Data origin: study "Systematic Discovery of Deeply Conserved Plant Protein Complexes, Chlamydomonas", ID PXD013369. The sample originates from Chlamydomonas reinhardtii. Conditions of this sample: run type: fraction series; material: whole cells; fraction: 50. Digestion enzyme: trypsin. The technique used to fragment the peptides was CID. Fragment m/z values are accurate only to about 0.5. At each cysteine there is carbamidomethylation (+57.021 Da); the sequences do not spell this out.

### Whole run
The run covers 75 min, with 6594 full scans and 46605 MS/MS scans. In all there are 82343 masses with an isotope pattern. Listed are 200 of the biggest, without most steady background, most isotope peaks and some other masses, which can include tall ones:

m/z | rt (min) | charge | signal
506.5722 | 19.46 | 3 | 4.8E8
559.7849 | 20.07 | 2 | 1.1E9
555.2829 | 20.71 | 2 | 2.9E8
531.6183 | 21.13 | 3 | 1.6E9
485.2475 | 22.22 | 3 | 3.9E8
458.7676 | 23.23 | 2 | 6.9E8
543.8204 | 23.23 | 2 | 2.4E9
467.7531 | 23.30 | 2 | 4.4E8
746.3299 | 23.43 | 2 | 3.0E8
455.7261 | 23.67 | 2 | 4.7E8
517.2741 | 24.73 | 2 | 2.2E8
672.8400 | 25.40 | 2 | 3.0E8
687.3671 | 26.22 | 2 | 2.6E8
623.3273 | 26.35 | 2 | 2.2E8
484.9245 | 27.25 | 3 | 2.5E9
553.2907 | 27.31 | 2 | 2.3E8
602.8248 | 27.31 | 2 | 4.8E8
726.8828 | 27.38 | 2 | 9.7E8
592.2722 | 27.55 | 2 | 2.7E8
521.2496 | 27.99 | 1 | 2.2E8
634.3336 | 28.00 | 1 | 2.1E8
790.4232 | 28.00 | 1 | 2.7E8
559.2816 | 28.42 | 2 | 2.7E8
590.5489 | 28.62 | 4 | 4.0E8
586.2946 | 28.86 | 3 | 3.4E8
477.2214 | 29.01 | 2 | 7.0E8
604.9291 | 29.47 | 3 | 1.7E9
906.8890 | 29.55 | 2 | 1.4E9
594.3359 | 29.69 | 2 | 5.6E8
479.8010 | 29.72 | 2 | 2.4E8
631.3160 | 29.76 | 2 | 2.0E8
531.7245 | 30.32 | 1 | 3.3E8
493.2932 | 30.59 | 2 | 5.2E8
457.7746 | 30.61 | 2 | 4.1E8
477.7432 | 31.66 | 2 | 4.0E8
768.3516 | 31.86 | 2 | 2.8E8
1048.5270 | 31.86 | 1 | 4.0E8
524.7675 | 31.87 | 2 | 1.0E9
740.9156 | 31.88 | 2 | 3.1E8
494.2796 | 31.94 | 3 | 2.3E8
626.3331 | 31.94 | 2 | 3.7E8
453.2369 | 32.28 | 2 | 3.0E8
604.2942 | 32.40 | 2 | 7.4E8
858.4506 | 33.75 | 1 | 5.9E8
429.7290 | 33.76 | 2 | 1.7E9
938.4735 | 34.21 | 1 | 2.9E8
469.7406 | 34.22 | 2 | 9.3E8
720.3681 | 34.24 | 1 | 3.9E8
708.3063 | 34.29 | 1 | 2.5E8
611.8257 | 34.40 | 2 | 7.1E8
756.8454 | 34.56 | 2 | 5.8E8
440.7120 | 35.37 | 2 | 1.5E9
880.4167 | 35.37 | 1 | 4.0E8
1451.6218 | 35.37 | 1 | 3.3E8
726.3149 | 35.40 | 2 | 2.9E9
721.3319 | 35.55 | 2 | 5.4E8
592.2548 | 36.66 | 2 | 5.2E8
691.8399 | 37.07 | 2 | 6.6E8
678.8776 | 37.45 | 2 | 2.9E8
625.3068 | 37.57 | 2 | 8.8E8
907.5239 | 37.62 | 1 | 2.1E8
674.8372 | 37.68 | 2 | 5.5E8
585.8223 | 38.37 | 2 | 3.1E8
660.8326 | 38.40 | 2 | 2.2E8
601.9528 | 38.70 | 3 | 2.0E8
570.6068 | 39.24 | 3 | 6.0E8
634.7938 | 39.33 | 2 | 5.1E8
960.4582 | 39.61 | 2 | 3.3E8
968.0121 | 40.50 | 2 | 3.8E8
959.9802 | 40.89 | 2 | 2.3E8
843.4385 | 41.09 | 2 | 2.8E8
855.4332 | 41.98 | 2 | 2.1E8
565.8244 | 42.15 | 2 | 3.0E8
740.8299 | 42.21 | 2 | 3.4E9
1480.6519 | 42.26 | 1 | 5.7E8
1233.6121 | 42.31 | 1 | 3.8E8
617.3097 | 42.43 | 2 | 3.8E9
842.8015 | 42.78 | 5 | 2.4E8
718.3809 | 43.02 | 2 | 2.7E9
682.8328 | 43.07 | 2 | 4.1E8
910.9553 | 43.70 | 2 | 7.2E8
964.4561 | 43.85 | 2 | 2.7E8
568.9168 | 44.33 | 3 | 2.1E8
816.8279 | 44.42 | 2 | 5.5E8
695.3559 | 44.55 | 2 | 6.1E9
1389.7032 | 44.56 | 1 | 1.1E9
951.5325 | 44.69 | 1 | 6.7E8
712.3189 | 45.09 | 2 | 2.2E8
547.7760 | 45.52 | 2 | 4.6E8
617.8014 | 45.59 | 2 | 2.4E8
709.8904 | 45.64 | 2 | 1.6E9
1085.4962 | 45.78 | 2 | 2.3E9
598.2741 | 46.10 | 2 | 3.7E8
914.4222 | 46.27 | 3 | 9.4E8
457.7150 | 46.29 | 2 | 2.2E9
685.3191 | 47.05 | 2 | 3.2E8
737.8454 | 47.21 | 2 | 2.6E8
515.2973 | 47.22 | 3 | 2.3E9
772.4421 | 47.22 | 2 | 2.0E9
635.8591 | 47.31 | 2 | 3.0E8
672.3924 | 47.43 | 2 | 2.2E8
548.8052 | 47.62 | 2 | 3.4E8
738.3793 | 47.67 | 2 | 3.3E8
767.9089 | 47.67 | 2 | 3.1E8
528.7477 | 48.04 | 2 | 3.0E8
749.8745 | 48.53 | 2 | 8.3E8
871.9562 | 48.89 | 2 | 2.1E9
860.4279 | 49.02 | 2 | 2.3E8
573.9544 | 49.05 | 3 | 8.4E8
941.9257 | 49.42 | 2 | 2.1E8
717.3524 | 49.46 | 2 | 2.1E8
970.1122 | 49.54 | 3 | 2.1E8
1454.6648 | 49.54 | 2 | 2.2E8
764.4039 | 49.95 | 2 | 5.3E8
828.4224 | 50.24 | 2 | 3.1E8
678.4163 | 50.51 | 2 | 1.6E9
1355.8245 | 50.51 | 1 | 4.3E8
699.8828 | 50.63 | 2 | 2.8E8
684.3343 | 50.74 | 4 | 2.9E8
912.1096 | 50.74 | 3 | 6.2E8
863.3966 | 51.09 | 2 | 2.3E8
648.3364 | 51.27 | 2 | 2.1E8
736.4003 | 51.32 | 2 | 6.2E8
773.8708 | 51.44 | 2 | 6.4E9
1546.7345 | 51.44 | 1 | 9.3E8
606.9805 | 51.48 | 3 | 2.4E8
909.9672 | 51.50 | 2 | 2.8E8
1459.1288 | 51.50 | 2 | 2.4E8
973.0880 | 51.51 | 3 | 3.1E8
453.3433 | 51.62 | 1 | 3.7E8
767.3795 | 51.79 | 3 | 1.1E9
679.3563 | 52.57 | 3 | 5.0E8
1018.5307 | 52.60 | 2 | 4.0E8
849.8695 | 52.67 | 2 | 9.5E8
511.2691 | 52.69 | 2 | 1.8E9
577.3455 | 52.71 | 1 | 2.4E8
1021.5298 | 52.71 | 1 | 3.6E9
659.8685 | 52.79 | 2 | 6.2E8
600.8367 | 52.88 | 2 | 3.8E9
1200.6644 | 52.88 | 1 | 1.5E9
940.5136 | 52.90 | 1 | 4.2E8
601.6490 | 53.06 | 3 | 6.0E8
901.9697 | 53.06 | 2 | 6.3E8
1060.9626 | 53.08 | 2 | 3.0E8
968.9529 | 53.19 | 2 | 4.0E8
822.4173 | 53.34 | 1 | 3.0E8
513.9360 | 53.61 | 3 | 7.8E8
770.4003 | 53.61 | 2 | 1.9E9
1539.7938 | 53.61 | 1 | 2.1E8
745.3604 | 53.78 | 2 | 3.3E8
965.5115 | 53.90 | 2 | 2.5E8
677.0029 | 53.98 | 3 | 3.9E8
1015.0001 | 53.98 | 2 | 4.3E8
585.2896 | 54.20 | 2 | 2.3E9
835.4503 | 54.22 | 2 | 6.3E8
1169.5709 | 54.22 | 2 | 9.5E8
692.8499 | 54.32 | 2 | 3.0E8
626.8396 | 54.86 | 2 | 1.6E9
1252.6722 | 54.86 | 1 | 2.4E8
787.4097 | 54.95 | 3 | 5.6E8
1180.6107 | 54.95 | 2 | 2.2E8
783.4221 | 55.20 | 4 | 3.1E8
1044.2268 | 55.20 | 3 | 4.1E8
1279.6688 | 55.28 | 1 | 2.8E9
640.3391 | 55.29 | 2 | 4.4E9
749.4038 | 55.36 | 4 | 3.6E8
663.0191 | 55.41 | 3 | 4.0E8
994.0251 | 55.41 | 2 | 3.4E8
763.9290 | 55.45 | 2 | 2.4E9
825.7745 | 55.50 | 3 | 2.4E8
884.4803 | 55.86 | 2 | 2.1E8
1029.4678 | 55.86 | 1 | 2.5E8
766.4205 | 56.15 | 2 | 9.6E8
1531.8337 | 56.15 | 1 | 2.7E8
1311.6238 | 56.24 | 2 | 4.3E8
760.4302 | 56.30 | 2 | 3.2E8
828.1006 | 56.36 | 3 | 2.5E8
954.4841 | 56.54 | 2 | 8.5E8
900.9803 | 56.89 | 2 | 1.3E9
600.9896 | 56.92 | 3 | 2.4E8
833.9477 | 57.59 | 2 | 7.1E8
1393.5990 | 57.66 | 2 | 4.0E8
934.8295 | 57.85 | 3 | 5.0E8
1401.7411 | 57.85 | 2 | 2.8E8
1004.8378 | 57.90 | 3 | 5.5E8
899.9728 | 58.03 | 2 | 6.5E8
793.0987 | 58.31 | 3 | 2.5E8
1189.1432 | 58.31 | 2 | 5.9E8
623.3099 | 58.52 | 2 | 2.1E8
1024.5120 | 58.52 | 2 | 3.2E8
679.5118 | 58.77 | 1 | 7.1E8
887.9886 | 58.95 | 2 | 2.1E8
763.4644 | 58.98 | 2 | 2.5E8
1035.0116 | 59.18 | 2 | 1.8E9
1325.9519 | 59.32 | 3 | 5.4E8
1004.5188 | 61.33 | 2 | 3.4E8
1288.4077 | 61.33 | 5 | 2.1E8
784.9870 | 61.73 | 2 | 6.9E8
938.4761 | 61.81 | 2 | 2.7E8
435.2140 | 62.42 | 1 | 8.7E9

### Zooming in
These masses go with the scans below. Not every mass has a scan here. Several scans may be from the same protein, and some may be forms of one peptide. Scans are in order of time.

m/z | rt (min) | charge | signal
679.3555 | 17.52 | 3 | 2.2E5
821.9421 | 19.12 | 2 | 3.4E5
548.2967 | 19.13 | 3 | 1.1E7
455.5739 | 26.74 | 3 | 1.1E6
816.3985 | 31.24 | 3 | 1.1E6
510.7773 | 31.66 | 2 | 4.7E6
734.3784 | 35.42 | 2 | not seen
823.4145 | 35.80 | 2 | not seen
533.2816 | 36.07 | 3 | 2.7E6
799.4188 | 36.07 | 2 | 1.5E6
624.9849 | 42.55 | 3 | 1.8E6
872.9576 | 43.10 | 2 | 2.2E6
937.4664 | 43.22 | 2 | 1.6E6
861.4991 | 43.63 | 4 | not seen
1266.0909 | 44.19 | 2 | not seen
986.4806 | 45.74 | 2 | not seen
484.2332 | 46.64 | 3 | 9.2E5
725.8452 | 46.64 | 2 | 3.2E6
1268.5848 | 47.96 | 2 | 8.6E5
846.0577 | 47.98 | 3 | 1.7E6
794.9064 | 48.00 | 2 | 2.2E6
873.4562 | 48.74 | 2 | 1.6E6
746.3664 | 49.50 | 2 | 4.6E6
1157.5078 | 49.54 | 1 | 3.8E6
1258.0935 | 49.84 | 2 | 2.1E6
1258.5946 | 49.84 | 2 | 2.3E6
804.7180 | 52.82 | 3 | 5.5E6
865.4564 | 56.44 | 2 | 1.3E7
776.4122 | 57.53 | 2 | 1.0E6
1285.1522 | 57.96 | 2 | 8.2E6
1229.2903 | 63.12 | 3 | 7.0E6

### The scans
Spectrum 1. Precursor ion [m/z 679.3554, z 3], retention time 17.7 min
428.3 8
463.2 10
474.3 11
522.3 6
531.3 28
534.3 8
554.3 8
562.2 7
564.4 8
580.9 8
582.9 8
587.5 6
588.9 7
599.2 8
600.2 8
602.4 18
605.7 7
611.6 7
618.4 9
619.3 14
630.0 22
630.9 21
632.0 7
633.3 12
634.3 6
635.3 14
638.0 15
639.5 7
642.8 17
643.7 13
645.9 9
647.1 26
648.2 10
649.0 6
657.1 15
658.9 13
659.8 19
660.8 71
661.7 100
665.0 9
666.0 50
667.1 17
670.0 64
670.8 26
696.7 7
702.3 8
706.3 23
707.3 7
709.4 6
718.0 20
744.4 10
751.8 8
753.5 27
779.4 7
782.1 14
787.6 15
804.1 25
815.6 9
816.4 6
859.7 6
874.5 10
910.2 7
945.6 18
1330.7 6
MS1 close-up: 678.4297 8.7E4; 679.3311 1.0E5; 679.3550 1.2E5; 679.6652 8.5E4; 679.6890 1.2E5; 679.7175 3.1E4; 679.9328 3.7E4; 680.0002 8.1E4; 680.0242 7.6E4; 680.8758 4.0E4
Peak annotations:
y6: 474.3
y7: 531.3
y8: 602.4
b15²⁺: 611.6
b16-H2O²⁺: 638.0
b16²⁺: 647.1
b18²⁺: 718.0
y10: 744.4
b19²⁺: 753.5
b20²⁺: 782.1
y11: 815.6
y11 13C: 816.4
b23²⁺: 874.5
b24²⁺: 910.2
b25²⁺ or y25-H2O²⁺: 945.6
Candidates, best first:
1) KPGGSAASAPPAGTAAAAAGGGAAAK (90%)
From: non-specific serine/threonine protein kinase (CHLRE_04g226200v5, A0A2K3DUN0)

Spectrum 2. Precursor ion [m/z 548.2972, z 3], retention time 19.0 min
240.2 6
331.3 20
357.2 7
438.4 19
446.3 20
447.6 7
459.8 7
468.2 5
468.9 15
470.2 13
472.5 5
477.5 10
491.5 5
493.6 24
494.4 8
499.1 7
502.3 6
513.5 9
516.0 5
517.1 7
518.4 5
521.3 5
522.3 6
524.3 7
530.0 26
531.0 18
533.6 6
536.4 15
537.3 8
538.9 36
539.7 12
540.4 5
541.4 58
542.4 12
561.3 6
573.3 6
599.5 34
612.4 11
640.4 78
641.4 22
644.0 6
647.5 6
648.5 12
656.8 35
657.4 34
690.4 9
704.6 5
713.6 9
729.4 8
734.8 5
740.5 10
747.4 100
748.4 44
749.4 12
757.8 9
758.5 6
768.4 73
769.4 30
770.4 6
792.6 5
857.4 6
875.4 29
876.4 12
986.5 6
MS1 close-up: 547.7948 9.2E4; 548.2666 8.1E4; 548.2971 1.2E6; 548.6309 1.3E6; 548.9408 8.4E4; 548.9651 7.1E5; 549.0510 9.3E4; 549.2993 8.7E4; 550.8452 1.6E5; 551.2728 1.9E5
Peak annotations:
y3: 331.3
b3: 357.2
y8²⁺: 438.4
y4: 446.3
b4: 470.2
b9²⁺: 477.5
y9²⁺: 502.3
b5-NH3: 524.3
b5: 541.4
b5 13C: 542.4
y5: 561.3
b11²⁺: 599.5
a6: 612.4
b6: 640.4
b6 13C: 641.4
y12²⁺: 644.0
b12²⁺: 656.8
y6: 690.4
b13²⁺: 713.6
y7-H2O: 729.4
y7: 747.4
y7 13C: 748.4
b7: 768.4
b7 13C: 769.4
y8-H2O: 857.4
y8: 875.4
y8 13C: 876.4
y9-NH3: 986.5
Candidates, best first:
1) RAELAVQKGEDDLAK (99%)
From: Chloroplast vesicle-inducing protein in plastids 1 (CHLRE_13g583550v5, Q66YD0)

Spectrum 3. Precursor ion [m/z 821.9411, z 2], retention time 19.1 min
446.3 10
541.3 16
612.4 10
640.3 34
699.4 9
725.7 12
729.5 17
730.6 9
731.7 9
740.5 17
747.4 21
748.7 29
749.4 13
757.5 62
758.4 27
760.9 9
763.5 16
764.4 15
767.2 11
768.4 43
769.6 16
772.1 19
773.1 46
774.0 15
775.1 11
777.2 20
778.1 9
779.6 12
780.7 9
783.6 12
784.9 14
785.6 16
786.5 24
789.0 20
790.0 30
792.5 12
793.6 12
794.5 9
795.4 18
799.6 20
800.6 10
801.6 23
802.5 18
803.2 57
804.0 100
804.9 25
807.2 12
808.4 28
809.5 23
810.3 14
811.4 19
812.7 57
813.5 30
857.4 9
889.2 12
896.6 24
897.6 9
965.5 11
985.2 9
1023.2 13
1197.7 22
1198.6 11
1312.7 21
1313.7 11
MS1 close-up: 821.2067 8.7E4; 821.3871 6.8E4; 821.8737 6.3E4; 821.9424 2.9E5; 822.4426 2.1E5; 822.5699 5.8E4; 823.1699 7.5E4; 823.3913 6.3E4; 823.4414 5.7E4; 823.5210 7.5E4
Same neutral mass as scan 2, at another charge and at about the same time. The peaks in common include that scan's b5, b6, b7, y4 and y7.
Peak annotations:
y4: 446.3
b5: 541.3
a6: 612.4
b6: 640.3
y7: 747.4
b7: 768.4
b7 13C: 769.6
p-H2O²⁺: 812.7
y8-H2O: 857.4
b8: 896.6
b8 13C: 897.6
b11: 1197.7
b11 13C: 1198.6
b12: 1312.7
b12 13C: 1313.7
Candidates, best first:
1) RAELAVQKGEDDLAK (99%)
From: Chloroplast vesicle-inducing protein in plastids 1 (CHLRE_13g583550v5, Q66YD0)

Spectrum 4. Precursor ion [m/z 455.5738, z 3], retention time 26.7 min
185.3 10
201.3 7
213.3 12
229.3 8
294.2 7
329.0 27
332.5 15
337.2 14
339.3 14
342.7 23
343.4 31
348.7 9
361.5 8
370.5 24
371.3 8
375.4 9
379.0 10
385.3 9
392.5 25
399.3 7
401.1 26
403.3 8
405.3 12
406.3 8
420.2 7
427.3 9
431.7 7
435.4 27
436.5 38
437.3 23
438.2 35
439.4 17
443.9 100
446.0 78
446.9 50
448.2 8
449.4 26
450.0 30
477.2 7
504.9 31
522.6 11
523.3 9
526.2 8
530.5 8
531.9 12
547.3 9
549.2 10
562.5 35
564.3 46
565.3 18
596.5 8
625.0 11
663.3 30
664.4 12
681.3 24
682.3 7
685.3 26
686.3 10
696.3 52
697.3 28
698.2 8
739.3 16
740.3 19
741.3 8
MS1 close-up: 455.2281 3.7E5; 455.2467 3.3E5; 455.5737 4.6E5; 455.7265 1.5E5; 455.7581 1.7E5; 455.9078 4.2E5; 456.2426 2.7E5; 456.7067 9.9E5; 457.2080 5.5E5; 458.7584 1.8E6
Peak annotations:
y5²⁺: 332.5
y6²⁺ or b7²⁺: 401.1
y3: 435.4
y7²⁺: 436.5
p-H2O³⁺: 450.0
b4-NH3: 477.2
y8²⁺: 504.9
y4-NH3 or b5-H2O: 547.3
y9²⁺: 562.5
y4: 564.3
y5: 663.3
y5 13C: 664.4
Candidates, best first:
1) QLDHAHVEFLR (99%)
From: Phospho-2-dehydro-3-deoxyheptonate aldolase (CHLRE_17g726750v5, A8J6Q7)

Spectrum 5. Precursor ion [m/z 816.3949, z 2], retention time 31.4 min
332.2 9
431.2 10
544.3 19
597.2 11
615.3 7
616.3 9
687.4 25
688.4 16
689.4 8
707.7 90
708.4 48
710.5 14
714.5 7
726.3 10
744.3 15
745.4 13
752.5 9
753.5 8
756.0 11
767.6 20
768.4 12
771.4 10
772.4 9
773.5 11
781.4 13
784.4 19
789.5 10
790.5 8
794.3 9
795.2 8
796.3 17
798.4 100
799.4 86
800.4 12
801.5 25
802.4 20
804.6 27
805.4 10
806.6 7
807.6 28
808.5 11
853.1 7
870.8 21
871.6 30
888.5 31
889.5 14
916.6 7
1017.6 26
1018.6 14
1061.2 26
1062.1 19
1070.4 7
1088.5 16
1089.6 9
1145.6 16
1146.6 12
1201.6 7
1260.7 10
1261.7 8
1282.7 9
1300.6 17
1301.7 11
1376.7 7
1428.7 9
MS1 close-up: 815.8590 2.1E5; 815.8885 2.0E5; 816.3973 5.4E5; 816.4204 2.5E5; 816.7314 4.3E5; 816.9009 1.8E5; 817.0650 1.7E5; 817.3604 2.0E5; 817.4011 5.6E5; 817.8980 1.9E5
Peak annotations:
y3: 332.2
y4: 431.2
b7 or y5: 544.3
b8-H2O: 597.2
b8: 615.3
b9-H2O: 726.3
b9: 744.3
y16²⁺: 752.5
y8-NH3: 784.4
y8: 801.5
p-H2O²⁺: 807.6
y9: 888.5
y9 13C: 889.5
y10: 1017.6
y10 13C: 1018.6
b13-H2O: 1070.4
y11 or b13: 1088.5
y12: 1145.6
y12 13C: 1146.6
b14: 1201.6
y13: 1260.7
y13 13C: 1261.7
b15-H2O: 1282.7
b15: 1300.6
b15 13C: 1301.7
b16: 1428.7
Candidates, best first:
1) GAGADDGAESGSILVQGK (99%)
From: Histone acetyltransferase (CHLRE_03g143907v5, A0A2K3DV20)

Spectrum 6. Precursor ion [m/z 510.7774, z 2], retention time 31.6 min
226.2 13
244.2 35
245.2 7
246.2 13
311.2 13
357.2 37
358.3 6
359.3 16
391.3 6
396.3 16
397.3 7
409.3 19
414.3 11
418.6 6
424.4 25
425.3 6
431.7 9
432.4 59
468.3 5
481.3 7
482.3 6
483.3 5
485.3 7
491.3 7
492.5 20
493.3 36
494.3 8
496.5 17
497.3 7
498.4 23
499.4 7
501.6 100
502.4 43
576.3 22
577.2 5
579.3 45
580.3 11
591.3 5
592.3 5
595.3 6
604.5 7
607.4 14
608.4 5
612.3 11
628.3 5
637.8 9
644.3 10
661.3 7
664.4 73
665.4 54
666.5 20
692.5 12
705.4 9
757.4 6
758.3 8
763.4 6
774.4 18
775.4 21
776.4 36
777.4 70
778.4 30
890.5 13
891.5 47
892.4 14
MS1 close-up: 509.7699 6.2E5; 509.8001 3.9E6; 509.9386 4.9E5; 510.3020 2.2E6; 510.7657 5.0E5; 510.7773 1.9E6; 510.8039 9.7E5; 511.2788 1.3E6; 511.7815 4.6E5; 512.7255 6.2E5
Peak annotations:
b2-H2O: 226.2
b2: 244.2
y2: 246.2
b3: 357.2
b3 13C: 358.3
y3-H2O: 391.3
b4-H2O: 396.3
y3: 409.3
b4: 414.3
a5: 485.3
y4-NH3: 491.3
p-H2O²⁺: 501.6
b6-NH3: 595.3
y5: 607.4
y5 13C: 608.4
b6: 612.3
y6: 664.4
b7-H2O: 757.4
b7-NH3: 758.3
b7: 775.4
y7: 777.4
y7 13C: 778.4
Candidates, best first:
1) NELGVVYAR (99%)
From: Uncharacterized protein (CHLRE_07g312750v5, A8I5Y2)

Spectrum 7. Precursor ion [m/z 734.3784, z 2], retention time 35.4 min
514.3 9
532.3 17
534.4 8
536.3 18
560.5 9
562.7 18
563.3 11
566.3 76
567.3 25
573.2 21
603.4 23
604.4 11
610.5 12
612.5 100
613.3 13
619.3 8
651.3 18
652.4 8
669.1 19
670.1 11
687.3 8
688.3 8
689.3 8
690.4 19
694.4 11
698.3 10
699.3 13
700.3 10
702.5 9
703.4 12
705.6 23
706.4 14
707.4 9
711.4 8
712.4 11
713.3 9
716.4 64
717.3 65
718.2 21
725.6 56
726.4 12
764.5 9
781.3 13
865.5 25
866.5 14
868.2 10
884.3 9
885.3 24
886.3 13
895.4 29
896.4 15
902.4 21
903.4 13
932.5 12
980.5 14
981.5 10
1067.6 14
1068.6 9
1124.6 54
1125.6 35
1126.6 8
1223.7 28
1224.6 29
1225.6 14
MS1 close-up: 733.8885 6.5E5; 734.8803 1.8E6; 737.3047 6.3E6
Peak annotations:
y9²⁺: 534.4
y4: 536.3
b6 or y11-H2O²⁺: 603.4
y11²⁺: 612.5
y5: 651.3
y5 13C: 652.4
y12²⁺: 669.1
b7-NH3: 687.3
p-H2O²⁺: 725.6
y6: 764.5
y7: 865.5
y7 13C: 866.5
b9: 932.5
y8: 980.5
y8 13C: 981.5
y9: 1067.6
y9 13C: 1068.6
y10: 1124.6
y10 13C: 1125.6
y11: 1223.7
Candidates, best first:
1) MLVGSDTIDNKFK (99%)
From: Chloroplast vesicle-inducing protein in plastids 1 (CHLRE_13g583550v5, Q66YD0)

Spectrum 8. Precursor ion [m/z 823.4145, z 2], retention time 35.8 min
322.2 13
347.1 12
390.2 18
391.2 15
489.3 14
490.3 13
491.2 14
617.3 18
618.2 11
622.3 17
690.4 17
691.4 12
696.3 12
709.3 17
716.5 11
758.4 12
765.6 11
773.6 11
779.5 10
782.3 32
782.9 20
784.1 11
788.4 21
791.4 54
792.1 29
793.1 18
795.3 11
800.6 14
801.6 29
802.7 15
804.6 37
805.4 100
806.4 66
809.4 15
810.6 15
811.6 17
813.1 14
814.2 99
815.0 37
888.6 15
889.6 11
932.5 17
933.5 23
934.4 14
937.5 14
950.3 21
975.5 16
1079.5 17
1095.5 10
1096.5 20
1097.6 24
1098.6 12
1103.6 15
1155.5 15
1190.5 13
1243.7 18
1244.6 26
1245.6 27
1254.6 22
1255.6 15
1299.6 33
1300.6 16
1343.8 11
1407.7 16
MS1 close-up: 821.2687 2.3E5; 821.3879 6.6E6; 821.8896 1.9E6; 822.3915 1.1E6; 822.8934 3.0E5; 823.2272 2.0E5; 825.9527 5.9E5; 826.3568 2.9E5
Peak annotations:
y3: 390.2
y5: 617.3
y6: 716.5
b8: 758.4
p-H2O²⁺: 814.2
y8: 888.6
y8 13C: 889.6
y9: 975.5
y11: 1103.6
y12: 1190.5
Candidates, best first:
1) VDQLSGASGDVLNNTR (99%)
From: Chloroplast vesicle-inducing protein in plastids 1 (CHLRE_13g583550v5, Q66YD0)

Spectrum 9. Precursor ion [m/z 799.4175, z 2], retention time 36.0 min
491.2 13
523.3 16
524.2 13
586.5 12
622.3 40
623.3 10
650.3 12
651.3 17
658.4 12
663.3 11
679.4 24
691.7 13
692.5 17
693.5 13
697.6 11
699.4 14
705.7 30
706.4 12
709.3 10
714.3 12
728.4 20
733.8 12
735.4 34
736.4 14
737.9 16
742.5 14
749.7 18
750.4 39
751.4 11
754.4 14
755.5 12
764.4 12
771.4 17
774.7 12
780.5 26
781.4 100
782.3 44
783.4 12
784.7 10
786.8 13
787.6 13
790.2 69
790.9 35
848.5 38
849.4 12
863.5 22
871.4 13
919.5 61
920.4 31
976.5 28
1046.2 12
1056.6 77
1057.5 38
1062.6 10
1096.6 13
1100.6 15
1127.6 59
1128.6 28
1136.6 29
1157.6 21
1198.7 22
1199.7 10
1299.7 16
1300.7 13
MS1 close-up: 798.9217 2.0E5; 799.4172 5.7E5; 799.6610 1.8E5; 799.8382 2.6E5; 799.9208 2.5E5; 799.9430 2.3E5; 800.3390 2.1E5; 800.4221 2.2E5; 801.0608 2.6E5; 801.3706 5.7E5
Peak annotations:
y4: 491.2
y5: 622.3
y5 13C: 623.3
b7: 679.4
y6: 735.4
y6 13C: 736.4
b8: 750.4
b8 13C: 751.4
p-H2O²⁺: 790.2
y7: 848.5
y7 13C: 849.4
b9: 863.5
y8: 919.5
y8 13C: 920.4
b10: 976.5
y9: 1056.6
y9 13C: 1057.5
y10: 1127.6
y10 13C: 1128.6
y11: 1198.7
y11 13C: 1199.7
y12: 1299.7
y12 13C: 1300.7
Candidates, best first:
1) VAQTAAHALIMCVGR (99%)
From: Uncharacterized protein (CHLRE_07g312750v5, A8I5Y2)

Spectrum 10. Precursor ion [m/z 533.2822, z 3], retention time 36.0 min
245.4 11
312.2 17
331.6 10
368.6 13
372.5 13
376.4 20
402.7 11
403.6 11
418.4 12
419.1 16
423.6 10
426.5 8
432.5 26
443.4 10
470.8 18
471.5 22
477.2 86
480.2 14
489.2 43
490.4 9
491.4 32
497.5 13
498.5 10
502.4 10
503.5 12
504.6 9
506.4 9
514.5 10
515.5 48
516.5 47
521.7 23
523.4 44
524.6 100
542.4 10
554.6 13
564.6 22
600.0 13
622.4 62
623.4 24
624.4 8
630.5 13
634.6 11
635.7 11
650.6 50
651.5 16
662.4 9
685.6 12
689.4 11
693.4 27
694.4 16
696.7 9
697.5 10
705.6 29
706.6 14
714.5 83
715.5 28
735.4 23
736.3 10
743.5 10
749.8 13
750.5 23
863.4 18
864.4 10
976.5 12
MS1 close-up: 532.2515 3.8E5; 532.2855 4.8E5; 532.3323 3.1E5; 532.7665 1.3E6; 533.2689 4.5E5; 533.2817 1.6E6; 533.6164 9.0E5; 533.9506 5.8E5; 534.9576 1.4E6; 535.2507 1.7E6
The same neutral mass as scan 9, in a different charge state and at about the same time. Recurring here: scan 9's b8, b9, b10, y4, y5 and y6.
Peak annotations:
b9²⁺: 432.5
b10²⁺: 489.2
y4: 491.4
b6: 542.4
b11²⁺: 554.6
y10²⁺: 564.6
y11²⁺: 600.0
y5: 622.4
y5 13C: 623.4
b12²⁺: 634.6
y12²⁺: 650.6
y13²⁺: 714.5
y6: 735.4
y6 13C: 736.3
b8: 750.5
b9: 863.4
b9 13C: 864.4
b10: 976.5
Candidates, best first:
1) VAQTAAHALIMCVGR (99%)
From: Uncharacterized protein (CHLRE_07g312750v5, A8I5Y2)

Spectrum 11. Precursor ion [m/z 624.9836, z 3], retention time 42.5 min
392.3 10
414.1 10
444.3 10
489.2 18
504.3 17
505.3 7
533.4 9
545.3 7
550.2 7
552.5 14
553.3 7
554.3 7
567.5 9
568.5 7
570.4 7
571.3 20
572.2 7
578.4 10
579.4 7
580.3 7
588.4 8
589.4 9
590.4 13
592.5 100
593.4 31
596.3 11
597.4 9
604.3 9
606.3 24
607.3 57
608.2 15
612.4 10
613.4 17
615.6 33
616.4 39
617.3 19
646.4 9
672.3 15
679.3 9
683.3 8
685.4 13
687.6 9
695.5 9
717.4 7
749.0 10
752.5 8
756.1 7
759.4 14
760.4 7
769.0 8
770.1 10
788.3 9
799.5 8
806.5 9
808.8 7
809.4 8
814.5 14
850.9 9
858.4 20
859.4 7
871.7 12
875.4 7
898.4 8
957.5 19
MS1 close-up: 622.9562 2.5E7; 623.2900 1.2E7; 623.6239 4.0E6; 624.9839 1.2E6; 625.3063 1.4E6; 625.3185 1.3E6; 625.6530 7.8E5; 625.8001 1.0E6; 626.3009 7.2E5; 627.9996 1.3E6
Peak annotations:
y4: 504.3
y4 13C: 505.3
y11²⁺: 552.5
b6: 683.3
b14²⁺: 685.4
b7-H2O: 752.5
b8-H2O: 809.4
b9: 898.4
Candidates, best first:
1) VQVDQLSGASGDVLNNTR (90%)
From: Chloroplast vesicle-inducing protein in plastids 1 (CHLRE_13g583550v5, Q66YD0)

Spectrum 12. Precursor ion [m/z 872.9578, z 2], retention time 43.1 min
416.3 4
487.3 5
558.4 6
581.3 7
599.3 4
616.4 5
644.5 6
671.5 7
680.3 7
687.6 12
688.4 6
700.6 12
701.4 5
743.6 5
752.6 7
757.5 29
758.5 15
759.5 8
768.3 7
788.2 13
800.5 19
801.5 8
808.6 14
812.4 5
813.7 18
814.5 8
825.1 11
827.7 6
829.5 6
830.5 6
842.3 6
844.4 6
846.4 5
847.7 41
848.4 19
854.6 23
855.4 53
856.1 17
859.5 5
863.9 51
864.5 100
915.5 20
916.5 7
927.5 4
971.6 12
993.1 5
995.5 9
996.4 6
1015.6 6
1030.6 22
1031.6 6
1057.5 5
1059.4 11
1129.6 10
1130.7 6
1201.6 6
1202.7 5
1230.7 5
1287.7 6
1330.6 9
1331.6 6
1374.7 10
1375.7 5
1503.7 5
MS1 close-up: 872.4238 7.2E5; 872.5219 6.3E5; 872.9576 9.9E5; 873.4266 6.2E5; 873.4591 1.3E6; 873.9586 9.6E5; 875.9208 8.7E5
Peak annotations:
y3: 416.3
y5: 558.4
b6-NH3: 599.3
b6: 616.4
y12²⁺: 644.5
y6: 671.5
y14²⁺: 752.6
y7: 800.5
y7 13C: 801.5
b8-H2O: 812.4
b8: 830.5
p-H2O²⁺: 863.9
y8: 915.5
y8 13C: 916.5
b9-H2O: 927.5
y9: 1030.6
y9 13C: 1031.6
b10-NH3: 1057.5
y10: 1129.6
y10 13C: 1130.7
y11: 1230.7
y12: 1287.7
y13: 1374.7
y13 13C: 1375.7
y14: 1503.7
Candidates, best first:
1) QLESGTVDDELAALKR (99%)
From: Chloroplast vesicle-inducing protein in plastids 1 (CHLRE_13g583550v5, Q66YD0)

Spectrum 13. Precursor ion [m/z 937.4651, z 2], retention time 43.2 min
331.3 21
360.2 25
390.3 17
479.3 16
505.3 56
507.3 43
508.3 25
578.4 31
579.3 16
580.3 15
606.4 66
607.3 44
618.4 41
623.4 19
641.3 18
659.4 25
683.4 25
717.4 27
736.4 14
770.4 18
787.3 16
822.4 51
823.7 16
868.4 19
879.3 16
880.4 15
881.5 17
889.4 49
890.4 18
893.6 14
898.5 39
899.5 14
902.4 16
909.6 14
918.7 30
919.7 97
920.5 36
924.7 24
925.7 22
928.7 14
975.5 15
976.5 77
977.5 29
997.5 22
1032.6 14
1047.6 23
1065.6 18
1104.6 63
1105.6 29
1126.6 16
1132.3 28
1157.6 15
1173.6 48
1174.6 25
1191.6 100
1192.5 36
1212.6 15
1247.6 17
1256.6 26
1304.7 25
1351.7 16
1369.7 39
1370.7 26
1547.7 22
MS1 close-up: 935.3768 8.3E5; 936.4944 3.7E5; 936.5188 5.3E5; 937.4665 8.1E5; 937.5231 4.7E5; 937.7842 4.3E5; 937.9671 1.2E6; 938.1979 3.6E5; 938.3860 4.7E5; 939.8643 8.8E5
Peak annotations:
y3: 390.3
y4: 505.3
y5: 618.4
b6: 683.4
y6: 717.4
b7: 770.4
b9-NH3: 881.5
y8: 889.4
y8 13C: 890.4
b9: 898.5
b9 13C: 899.5
p-H2O²⁺: 928.7
y9: 976.5
y9 13C: 977.5
y10: 1047.6
y11: 1104.6
y11 13C: 1105.6
b12: 1157.6
y12: 1191.6
y12 13C: 1192.5
b13: 1256.6
y13: 1304.7
b14-H2O: 1351.7
b14: 1369.7
b14 13C: 1370.7
y15: 1547.7
Candidates, best first:
1) VQVDQLSGASGDVLN(deam)NTR (75%)
2) VQVDQLSGASGDVLNN(deam)TR (25%)
From: Chloroplast vesicle-inducing protein in plastids 1 (CHLRE_13g583550v5, Q66YD0)

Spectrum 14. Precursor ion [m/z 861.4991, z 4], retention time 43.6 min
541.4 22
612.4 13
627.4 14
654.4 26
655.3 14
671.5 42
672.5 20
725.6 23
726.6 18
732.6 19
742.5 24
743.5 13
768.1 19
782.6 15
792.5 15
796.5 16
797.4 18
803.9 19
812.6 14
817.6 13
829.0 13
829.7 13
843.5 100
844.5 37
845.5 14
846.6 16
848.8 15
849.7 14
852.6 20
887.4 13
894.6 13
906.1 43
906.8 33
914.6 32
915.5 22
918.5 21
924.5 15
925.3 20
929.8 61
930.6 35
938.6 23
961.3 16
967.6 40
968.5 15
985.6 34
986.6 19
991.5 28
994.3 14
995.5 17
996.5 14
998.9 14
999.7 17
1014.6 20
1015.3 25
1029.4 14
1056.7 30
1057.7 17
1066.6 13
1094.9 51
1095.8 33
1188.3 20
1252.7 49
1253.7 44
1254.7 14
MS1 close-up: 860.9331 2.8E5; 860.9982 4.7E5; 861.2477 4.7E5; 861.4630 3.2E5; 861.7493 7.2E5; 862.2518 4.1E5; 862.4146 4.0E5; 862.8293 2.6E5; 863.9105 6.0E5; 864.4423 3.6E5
Peak annotations:
b6: 541.4
y7: 671.5
y7 13C: 672.5
b17²⁺ or b8: 725.6
y8: 742.5
y8 13C: 743.5
b9: 782.6
b19²⁺: 796.5
y18²⁺: 812.6
y9: 843.5
y9 13C: 844.5
y31³⁺: 906.1
y10: 914.6
y10 13C: 915.5
y20²⁺: 925.3
y32³⁺: 929.8
b11: 938.6
y33³⁺ or y11-H2O: 967.6
y11: 985.6
y11 13C: 986.6
y12: 1056.7
y12 13C: 1057.7
b12: 1066.6
b25²⁺: 1094.9
y14: 1252.7
y14 13C: 1253.7
Candidates, best first:
1) ADVLAAIAGGVKPGSAAAAKPAATKPVAAATAPAAATLK with an M+3 precursor (90%)
From: Dihydrolipoamide acetyltransferase component of pyruvate dehydrogenase complex (DLA3m, D5LB11)

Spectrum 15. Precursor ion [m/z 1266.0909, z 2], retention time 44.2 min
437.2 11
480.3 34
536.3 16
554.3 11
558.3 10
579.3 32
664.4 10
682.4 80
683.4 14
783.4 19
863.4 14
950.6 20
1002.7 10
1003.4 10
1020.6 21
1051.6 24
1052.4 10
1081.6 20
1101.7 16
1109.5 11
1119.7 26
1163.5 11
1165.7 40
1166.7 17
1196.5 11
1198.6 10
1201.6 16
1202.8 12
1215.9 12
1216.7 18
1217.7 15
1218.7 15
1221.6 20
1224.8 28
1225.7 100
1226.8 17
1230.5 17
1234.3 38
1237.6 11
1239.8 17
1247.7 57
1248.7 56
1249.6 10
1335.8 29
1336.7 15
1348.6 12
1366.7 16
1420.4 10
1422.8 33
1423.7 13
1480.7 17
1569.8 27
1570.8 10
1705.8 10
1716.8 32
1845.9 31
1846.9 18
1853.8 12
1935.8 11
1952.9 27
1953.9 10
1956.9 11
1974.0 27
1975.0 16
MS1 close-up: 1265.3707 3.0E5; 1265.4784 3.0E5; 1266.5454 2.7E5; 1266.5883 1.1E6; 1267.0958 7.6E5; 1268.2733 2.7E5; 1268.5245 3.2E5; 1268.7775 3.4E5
Peak annotations:
y4: 480.3
b5: 558.3
y5: 579.3
y8: 863.4
y9: 950.6
y10: 1051.6
y10 13C: 1052.4
a9: 1081.6
b9: 1109.5
y11: 1165.7
y11 13C: 1166.7
b10: 1196.5
y22²⁺: 1215.9
y13: 1335.8
y13 13C: 1336.7
b12-H2O: 1348.6
b12: 1366.7
y14: 1422.8
y14 13C: 1423.7
b13: 1480.7
y15: 1569.8
y15 13C: 1570.8
y16: 1716.8
y17: 1845.9
y17 13C: 1846.9
b17: 1853.8
b18-NH3: 1935.8
b18: 1952.9
b18 13C: 1953.9
y18-NH3: 1956.9
y18: 1974.0
y18 13C: 1975.0
Candidates, best first:
1) TSQQIQEM(ox)M(ox)SGLNTSNAVVAFDK (99%)
From: Chloroplast vesicle-inducing protein in plastids 1 (CHLRE_13g583550v5, Q66YD0)

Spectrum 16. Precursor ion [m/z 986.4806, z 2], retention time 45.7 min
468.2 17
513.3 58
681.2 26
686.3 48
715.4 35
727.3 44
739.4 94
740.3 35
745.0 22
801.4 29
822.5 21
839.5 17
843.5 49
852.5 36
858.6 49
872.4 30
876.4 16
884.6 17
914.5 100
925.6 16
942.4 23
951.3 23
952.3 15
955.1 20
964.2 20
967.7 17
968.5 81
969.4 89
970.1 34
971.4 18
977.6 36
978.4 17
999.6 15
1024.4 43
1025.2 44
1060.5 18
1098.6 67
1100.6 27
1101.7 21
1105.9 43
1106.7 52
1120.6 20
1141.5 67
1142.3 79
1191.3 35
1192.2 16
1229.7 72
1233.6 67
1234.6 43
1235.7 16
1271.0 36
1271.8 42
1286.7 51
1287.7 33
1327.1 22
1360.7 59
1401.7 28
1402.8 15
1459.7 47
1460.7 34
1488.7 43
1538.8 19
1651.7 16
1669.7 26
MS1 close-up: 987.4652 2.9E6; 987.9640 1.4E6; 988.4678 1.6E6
Peak annotations:
y8: 801.4
y22²⁺: 822.5
b13 or y9: 872.4
y25²⁺: 951.3
p-H2O²⁺: 977.6
y13: 1100.6
y13 13C: 1101.7
y16: 1271.8
y21-H2O or b23-H2O: 1538.8
Candidates, best first:
1) AEAGSGGGGGGGGGGGGAAGVSARLK (55%)
2) KGGGGGAGANGSAGGAGAAGDAARR with an M+1 precursor (5%)
3) none of these (40%)
From: Uncharacterized protein (CHLRE_01g055500v5, A0A2K3E8E2), if the peptide is right

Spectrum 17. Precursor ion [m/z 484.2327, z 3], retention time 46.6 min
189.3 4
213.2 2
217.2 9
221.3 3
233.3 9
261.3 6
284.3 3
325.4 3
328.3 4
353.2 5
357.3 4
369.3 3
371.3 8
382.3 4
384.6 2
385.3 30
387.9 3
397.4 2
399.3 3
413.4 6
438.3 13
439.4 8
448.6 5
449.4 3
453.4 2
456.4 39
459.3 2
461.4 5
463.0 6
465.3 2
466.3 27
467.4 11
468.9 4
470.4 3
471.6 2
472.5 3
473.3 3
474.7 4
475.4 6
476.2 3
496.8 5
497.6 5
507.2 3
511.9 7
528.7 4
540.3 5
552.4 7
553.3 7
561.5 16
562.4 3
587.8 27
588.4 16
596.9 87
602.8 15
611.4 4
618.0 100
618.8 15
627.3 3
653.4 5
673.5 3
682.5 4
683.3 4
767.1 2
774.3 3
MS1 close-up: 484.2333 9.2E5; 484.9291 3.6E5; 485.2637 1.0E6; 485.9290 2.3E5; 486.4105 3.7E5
Peak annotations:
b2: 217.2
y3: 413.4
b4: 459.3
y9²⁺: 561.5
b10²⁺: 588.4
y10²⁺: 618.0
Candidates, best first:
1) SEIEAFFDVHEK (99%)
From: Phospho-2-dehydro-3-deoxyheptonate aldolase (CHLRE_17g726750v5, A8J6Q7)

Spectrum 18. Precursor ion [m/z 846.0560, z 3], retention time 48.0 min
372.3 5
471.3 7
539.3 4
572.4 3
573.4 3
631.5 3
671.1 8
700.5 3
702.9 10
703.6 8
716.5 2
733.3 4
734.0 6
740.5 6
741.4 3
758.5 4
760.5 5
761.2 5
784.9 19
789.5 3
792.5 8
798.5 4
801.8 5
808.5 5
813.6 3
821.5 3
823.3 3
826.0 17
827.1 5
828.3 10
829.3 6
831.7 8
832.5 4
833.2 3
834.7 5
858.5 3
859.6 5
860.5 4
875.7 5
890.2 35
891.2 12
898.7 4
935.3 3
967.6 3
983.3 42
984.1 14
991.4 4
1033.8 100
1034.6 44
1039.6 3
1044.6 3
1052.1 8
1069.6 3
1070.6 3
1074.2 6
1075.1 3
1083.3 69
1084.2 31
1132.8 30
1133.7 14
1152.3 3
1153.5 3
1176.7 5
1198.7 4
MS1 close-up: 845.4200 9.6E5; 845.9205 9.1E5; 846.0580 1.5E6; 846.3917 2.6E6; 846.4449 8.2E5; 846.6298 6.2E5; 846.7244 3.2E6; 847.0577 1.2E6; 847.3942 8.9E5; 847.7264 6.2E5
Peak annotations:
b4: 372.3
b5: 471.3
b6: 572.4
y13²⁺: 702.9
b7: 758.5
y14²⁺: 760.5
y21-H2O³⁺ or y21-NH3³⁺: 792.5
b15-H2O²⁺: 826.0
y15-H2O²⁺ or y15-NH3²⁺: 831.7
y16²⁺: 890.2
y17²⁺: 983.3
y18²⁺: 1033.8
y10: 1039.6
y19²⁺: 1083.3
y20²⁺: 1132.8
y11: 1176.7
Candidates, best first:
1) SGQVVTWVCDPMHGNTETVSGFK (90%)
From: Phospho-2-dehydro-3-deoxyheptonate aldolase (CHLRE_17g726750v5, A8J6Q7)

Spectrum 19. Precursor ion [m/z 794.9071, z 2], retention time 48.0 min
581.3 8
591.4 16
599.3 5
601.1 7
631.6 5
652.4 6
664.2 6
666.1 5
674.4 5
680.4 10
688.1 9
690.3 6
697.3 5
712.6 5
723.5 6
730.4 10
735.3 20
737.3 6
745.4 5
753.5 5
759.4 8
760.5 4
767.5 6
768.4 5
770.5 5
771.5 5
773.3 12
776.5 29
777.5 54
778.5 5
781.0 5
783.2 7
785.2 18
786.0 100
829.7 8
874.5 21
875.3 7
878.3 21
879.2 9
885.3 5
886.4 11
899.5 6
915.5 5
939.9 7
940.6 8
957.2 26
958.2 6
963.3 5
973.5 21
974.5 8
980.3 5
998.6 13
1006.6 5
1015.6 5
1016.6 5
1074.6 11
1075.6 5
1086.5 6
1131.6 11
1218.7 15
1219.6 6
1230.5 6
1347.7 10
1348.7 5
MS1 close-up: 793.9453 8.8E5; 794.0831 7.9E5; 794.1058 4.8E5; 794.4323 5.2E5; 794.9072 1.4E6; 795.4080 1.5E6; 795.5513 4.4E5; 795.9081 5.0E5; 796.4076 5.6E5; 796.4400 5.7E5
Compared with scan 12, the neutral mass is about 156.10 Da lighter. Moved by the same mass: scan 12's y8 to 759.4 (y7 here), y9 to 874.5 (y8 here), y10 to 973.5 (y9 here), y11 to 1074.6 (y10 here), y12 to 1131.6 (y11 here).
Peak annotations:
b6-NH3: 599.3
y13²⁺: 674.4
b7-H2O: 697.3
y7: 759.4
y7 13C: 760.5
p-H2O²⁺: 786.0
y8: 874.5
y8 13C: 875.3
y9: 973.5
y9 13C: 974.5
y10: 1074.6
y10 13C: 1075.6
y11: 1131.6
y12: 1218.7
y12 13C: 1219.6
y13: 1347.7
y13 13C: 1348.7
Candidates, best first:
1) QLESGTVDDELAALK (99%)
From: Chloroplast vesicle-inducing protein in plastids 1 (CHLRE_13g583550v5, Q66YD0)

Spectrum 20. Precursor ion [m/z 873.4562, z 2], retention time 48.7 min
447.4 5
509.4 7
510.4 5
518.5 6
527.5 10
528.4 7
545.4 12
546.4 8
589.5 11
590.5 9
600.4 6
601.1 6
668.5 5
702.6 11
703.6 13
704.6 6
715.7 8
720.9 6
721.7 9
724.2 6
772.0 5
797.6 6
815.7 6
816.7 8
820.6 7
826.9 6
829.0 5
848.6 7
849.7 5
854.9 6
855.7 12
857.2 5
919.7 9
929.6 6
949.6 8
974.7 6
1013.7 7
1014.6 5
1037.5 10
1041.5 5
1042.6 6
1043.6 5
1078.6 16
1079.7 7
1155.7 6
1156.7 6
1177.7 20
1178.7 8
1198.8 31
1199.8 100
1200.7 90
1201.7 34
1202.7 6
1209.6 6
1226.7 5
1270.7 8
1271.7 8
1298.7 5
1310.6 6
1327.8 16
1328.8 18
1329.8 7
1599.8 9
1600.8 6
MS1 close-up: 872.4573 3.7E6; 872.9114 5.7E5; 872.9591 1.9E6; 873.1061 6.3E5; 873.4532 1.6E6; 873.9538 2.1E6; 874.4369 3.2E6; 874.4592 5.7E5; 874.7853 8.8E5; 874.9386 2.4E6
Peak annotations:
y5-H2O: 527.5
y5: 545.4
y10²⁺: 589.5
b6: 668.5
b7: 797.6
y7: 820.6
y8: 949.6
y9: 1078.6
y9 13C: 1079.7
y10: 1177.7
y10 13C: 1178.7
b14: 1599.8
b14 13C: 1600.8
Candidates, best first:
1) LLDQVVEEM(ox)QGDLIK (99%)
From: Chloroplast vesicle-inducing protein in plastids 1 (CHLRE_13g583550v5, Q66YD0)

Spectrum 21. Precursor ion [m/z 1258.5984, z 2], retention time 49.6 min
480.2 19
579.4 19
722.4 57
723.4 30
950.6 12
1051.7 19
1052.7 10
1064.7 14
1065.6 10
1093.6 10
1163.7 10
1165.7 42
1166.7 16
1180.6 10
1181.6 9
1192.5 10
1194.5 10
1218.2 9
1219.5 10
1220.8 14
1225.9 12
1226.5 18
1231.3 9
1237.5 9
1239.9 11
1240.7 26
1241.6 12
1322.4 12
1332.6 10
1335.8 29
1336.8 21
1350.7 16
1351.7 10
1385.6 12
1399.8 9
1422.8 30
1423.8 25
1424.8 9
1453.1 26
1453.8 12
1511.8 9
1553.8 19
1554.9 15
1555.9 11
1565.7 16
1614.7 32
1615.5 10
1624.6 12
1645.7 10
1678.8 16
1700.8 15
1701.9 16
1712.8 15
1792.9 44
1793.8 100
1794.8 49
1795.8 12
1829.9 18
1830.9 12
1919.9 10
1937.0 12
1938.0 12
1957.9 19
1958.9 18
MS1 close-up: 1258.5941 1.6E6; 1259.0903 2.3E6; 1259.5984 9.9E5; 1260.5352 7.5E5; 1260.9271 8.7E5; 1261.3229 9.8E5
Peak annotations:
y4: 480.2
y5: 579.4
y9: 950.6
y10: 1051.7
y10 13C: 1052.7
b9: 1093.6
y11: 1165.7
y11 13C: 1166.7
b10: 1180.6
b10 13C: 1181.6
b11-H2O: 1219.5
b11: 1237.5
b12-H2O: 1332.6
y13: 1335.8
y13 13C: 1336.8
b12: 1350.7
b12 13C: 1351.7
y14: 1422.8
y14 13C: 1423.8
y15: 1553.8
y15 13C: 1554.9
b14: 1565.7
y16: 1700.8
y16 13C: 1701.9
y17: 1829.9
y17 13C: 1830.9
b18-NH3: 1919.9
b18: 1937.0
b18 13C: 1938.0
y18: 1957.9
y18 13C: 1958.9
Candidates, best first:
1) TSQQIQEM(ox)MSGLNTSNAVVAFDK with an M+1 precursor (90%)
2) TSQQIQEMM(ox)SGLNTSNAVVAFDK with an M+1 precursor (10%)
From: Chloroplast vesicle-inducing protein in plastids 1 (CHLRE_13g583550v5, Q66YD0)

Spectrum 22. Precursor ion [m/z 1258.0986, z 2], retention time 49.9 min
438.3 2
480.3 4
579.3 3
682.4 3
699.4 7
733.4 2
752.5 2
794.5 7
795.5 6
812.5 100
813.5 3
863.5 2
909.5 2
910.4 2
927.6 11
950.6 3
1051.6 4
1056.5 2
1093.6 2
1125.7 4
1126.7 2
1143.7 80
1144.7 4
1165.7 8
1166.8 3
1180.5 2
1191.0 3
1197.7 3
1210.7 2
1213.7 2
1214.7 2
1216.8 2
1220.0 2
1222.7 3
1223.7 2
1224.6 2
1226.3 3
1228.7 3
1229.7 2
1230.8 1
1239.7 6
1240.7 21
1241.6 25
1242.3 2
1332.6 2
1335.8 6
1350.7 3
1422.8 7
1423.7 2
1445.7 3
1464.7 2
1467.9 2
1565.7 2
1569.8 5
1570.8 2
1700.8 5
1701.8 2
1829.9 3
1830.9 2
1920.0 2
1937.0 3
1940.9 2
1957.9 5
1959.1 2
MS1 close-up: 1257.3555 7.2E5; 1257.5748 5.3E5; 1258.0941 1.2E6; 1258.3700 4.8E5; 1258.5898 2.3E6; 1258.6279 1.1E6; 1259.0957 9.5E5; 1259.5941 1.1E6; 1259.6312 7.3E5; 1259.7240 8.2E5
Against scan 15, this peptide measures about 15.98 Da lighter. The peaks in common include scan 15's y5, y8, y9, y10, y11, y13, y14 and y15. Shifted by that mass: that scan's b9 to 1093.6, b10 to 1180.5, b12 to 1350.7, b13 to 1464.7, b18 to 1937.0.
Peak annotations:
y4: 480.3
y5: 579.3
y8: 863.5
y9: 950.6
y10: 1051.6
b9: 1093.6
y11: 1165.7
y11 13C: 1166.8
b10: 1180.5
b12-H2O: 1332.6
y13: 1335.8
b12: 1350.7
y14: 1422.8
y14 13C: 1423.7
b13: 1464.7
b14: 1565.7
y15: 1569.8
y15 13C: 1570.8
y16: 1700.8
y16 13C: 1701.8
y17: 1829.9
y17 13C: 1830.9
b18: 1937.0
y18-NH3: 1940.9
y18: 1957.9
y18 13C: 1959.1
Candidates, best first:
1) TSQQIQEMM(ox)SGLNTSNAVVAFDK (80%)
2) TSQQIQEM(ox)MSGLNTSNAVVAFDK (10%)
From: Chloroplast vesicle-inducing protein in plastids 1 (CHLRE_13g583550v5, Q66YD0)

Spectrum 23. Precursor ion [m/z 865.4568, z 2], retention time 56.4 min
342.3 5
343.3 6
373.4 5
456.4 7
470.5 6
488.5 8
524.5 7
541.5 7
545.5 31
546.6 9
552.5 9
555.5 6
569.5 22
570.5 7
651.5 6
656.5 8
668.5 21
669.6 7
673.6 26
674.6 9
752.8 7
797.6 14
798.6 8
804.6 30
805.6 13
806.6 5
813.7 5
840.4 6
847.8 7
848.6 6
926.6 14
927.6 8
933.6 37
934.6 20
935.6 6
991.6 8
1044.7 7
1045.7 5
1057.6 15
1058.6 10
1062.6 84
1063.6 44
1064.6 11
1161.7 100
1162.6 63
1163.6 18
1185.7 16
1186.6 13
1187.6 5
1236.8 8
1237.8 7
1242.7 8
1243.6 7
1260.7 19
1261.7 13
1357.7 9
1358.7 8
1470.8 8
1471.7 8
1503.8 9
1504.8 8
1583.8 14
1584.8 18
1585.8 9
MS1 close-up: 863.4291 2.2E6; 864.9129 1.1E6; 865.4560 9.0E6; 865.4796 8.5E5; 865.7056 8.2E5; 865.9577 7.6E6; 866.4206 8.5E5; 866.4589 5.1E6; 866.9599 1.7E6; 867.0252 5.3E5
Relative to scan 20, this peptide measures about 16.00 Da lighter. The peaks in common include scan 20's b6, b7 and y5. Moved by the same mass: scan 20's b14 to 1583.8, y7 to 804.6, y8 to 933.6, y9 to 1062.6, y10 to 1161.7.
Peak annotations:
b3: 342.3
y3: 373.4
y4: 488.5
a5: 541.5
y5: 545.5
y5 13C: 546.6
b5-NH3: 552.5
b5: 569.5
b5 13C: 570.5
b6-NH3: 651.5
y6-NH3: 656.5
b6: 668.5
b6 13C: 669.6
y6: 673.6
y6 13C: 674.6
b7: 797.6
b7 13C: 798.6
y7: 804.6
y7 13C: 805.6
b8: 926.6
b8 13C: 927.6
y8: 933.6
y8 13C: 934.6
y9-H2O: 1044.7
b9: 1057.6
b9 13C: 1058.6
y9: 1062.6
y9 13C: 1063.6
y10: 1161.7
y10 13C: 1162.6
b10: 1185.7
b10 13C: 1186.6
b11: 1242.7
b11 13C: 1243.6
y11: 1260.7
y11 13C: 1261.7
b12: 1357.7
b12 13C: 1358.7
b13: 1470.8
b13 13C: 1471.7
y13: 1503.8
y13 13C: 1504.8
b14: 1583.8
Candidates, best first:
1) LLDQVVEEMQGDLIK (99%)
From: Chloroplast vesicle-inducing protein in plastids 1 (CHLRE_13g583550v5, Q66YD0)

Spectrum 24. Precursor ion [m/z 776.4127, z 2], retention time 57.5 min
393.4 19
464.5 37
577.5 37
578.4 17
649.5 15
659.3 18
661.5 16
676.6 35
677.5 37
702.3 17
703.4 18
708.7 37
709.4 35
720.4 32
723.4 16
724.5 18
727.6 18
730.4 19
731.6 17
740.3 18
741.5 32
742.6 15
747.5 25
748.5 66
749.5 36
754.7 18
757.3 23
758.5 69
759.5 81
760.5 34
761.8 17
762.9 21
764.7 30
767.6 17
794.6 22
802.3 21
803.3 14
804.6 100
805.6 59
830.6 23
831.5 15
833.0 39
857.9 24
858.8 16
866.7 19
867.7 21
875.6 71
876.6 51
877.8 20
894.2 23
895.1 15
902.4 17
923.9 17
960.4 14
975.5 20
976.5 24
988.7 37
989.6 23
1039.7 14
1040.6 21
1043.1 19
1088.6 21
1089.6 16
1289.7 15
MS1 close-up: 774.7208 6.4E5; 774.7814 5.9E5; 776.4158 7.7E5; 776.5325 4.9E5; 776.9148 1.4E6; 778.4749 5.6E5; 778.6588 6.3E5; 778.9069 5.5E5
Peak annotations:
y3: 393.4
y4: 464.5
y5: 577.5
y5 13C: 578.4
a6: 649.5
y6: 676.6
b6: 677.5
b7-H2O: 730.4
y7: 747.5
b7: 748.5
b7 13C: 749.5
p-H2O²⁺: 767.6
y8: 804.6
y9: 875.6
b10: 975.5
y10: 988.7
y10 13C: 989.6
b11: 1088.6
b11 13C: 1089.6
Candidates, best first:
1) VYDGELAGAVLAAFR (99%)
From: Dihydrolipoamide acetyltransferase component of pyruvate dehydrogenase complex (DLA3m, D5LB11)

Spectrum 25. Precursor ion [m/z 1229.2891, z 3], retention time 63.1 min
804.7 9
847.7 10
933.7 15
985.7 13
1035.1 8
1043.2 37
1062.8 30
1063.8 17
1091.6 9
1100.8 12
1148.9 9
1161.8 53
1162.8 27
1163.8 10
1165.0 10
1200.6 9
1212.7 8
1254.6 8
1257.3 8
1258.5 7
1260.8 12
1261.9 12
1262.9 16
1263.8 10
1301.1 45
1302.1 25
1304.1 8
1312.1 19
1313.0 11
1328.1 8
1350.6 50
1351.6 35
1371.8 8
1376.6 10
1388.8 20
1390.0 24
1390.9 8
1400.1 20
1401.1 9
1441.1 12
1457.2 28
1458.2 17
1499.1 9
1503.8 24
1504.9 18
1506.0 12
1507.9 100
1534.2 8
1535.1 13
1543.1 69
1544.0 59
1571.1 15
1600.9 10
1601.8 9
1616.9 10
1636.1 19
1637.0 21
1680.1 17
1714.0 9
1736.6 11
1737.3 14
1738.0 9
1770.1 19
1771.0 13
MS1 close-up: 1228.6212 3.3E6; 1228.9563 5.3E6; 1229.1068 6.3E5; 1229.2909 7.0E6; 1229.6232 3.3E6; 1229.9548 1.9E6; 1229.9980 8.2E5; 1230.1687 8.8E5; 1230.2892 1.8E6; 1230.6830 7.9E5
Peak annotations:
y7: 804.7
y8: 933.7
b9: 985.7
y18²⁺: 1043.2
y9: 1062.8
y9 13C: 1063.8
y19²⁺: 1100.8
b21²⁺: 1148.9
y10: 1161.8
y10 13C: 1162.8
y11: 1260.8
b23²⁺: 1262.9
y23²⁺: 1301.1
y24²⁺: 1350.6
y12-H2O: 1371.8
y12: 1390.0
y12 13C: 1390.9
y27²⁺: 1507.9
y28²⁺: 1543.1
b28²⁺: 1571.1
b15: 1600.9
b15 13C: 1601.8
y30²⁺: 1680.1
y31²⁺: 1737.3
b32²⁺: 1770.1
Candidates, best first:
1) IVNSWATNVVSNAEDPEKLLDQ(deam)VVEEMQGDLIK with an M+1 precursor (70%)
2) IVNSWATNVVSN(deam)AEDPEKLLDQVVEEMQGDLIK with an M+1 precursor (15%)
From: Chloroplast vesicle-inducing protein in plastids 1 (CHLRE_13g583550v5, Q66YD0)

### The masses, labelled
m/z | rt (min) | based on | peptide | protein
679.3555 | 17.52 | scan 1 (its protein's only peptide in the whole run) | KPGGSAASAPPAGTAAAAAGGGAAAK | non-specific serine/threonine protein kinase (A0A2K3DUN0) (rests on one peptide)
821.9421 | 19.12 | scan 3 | RAELAVQKGEDDLAK | Chloroplast vesicle-inducing protein in plastids 1 (Q66YD0)
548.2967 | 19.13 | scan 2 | RAELAVQKGEDDLAK | Chloroplast vesicle-inducing protein in plastids 1 (Q66YD0)
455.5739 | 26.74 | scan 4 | QLDHAHVEFLR | Phospho-2-dehydro-3-deoxyheptonate aldolase (A8J6Q7)
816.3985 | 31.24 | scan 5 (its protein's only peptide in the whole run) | GAGADDGAESGSILVQGK | Histone acetyltransferase (A0A2K3DV20) (rests on one peptide)
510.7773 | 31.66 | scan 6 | NELGVVYAR | Uncharacterized protein (A8I5Y2)
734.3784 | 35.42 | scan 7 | MLVGSDTIDNKFK | Chloroplast vesicle-inducing protein in plastids 1 (Q66YD0)
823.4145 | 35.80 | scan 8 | VDQLSGASGDVLNNTR | Chloroplast vesicle-inducing protein in plastids 1 (Q66YD0)
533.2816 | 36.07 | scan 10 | VAQTAAHALIMCVGR | Uncharacterized protein (A8I5Y2)
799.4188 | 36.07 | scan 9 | VAQTAAHALIMCVGR | Uncharacterized protein (A8I5Y2)
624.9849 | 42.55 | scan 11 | VQVDQLSGASGDVLNNTR | Chloroplast vesicle-inducing protein in plastids 1 (Q66YD0)
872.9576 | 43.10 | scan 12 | QLESGTVDDELAALKR | Chloroplast vesicle-inducing protein in plastids 1 (Q66YD0)
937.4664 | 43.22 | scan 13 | VQVDQLSGASGDVLN(deam)NTR (site uncertain) | Chloroplast vesicle-inducing protein in plastids 1 (Q66YD0)
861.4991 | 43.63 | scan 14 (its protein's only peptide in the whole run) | ADVLAAIAGGVKPGSAAAAKPAATKPVAAATAPAAATLK with an M+3 precursor | DLA3m (rests on one peptide)
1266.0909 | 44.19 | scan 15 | TSQQIQEM(ox)M(ox)SGLNTSNAVVAFDK | Chloroplast vesicle-inducing protein in plastids 1 (Q66YD0)
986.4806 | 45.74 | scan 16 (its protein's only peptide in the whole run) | AEAGSGGGGGGGGGGGGAAGVSARLK (uncertain) | Uncharacterized protein (A0A2K3E8E2), if the peptide is right (rests on one peptide)
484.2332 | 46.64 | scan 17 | SEIEAFFDVHEK | Phospho-2-dehydro-3-deoxyheptonate aldolase (A8J6Q7)
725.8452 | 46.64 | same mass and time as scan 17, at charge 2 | SEIEAFFDVHEK | Phospho-2-dehydro-3-deoxyheptonate aldolase (A8J6Q7)
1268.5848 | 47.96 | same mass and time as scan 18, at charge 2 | SGQVVTWVCDPMHGNTETVSGFK | Phospho-2-dehydro-3-deoxyheptonate aldolase (A8J6Q7)
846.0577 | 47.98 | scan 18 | SGQVVTWVCDPMHGNTETVSGFK | Phospho-2-dehydro-3-deoxyheptonate aldolase (A8J6Q7)
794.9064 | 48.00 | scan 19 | QLESGTVDDELAALK | Chloroplast vesicle-inducing protein in plastids 1 (Q66YD0)
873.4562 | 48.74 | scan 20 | LLDQVVEEM(ox)QGDLIK | Chloroplast vesicle-inducing protein in plastids 1 (Q66YD0)
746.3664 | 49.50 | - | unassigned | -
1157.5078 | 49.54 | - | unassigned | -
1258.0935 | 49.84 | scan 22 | TSQQIQEMM(ox)SGLNTSNAVVAFDK (site uncertain) | Chloroplast vesicle-inducing protein in plastids 1 (Q66YD0)
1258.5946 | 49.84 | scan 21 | TSQQIQEM(ox)MSGLNTSNAVVAFDK with an M+1 precursor (site uncertain) | Chloroplast vesicle-inducing protein in plastids 1 (Q66YD0)
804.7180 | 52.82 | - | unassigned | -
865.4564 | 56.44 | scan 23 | LLDQVVEEMQGDLIK | Chloroplast vesicle-inducing protein in plastids 1 (Q66YD0)
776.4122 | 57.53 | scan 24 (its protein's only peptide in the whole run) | VYDGELAGAVLAAFR | DLA3m (rests on one peptide)
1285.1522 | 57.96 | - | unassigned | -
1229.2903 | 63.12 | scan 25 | IVNSWATNVVSNAEDPEKLLDQ(deam)VVEEMQGDLIK with an M+1 precursor (uncertain) | Chloroplast vesicle-inducing protein in plastids 1 (Q66YD0)

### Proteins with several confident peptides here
- Scans 2, 3, 7, 8, 11, 12, 13, 15, 19, 20, 21, 22, 23 and 25: 9 peptides of Chloroplast vesicle-inducing protein in plastids 1 (CHLRE_13g583550v5, Q66YD0). These scans cover residues 47-79, 111-125, 143-160, 185-207 and 224-252 of its 288 residues.
- Scans 4, 17 and 18: 3 peptides of Phospho-2-dehydro-3-deoxyheptonate aldolase (CHLRE_17g726750v5, A8J6Q7). These scans cover residues 318-328, 388-410 and 419-430 of its 502 residues.
- Scans 6, 9 and 10: 2 peptides of Uncharacterized protein (CHLRE_07g312750v5, A8I5Y2). These scans cover residues 82-96 and 152-160 of its 198 residues.
- Scans 14 and 24: 2 peptides of Dihydrolipoamide acetyltransferase component of pyruvate dehydrogenase complex (DLA3m, D5LB11). These scans cover residues 345-383 and 614-628 of its 643 residues.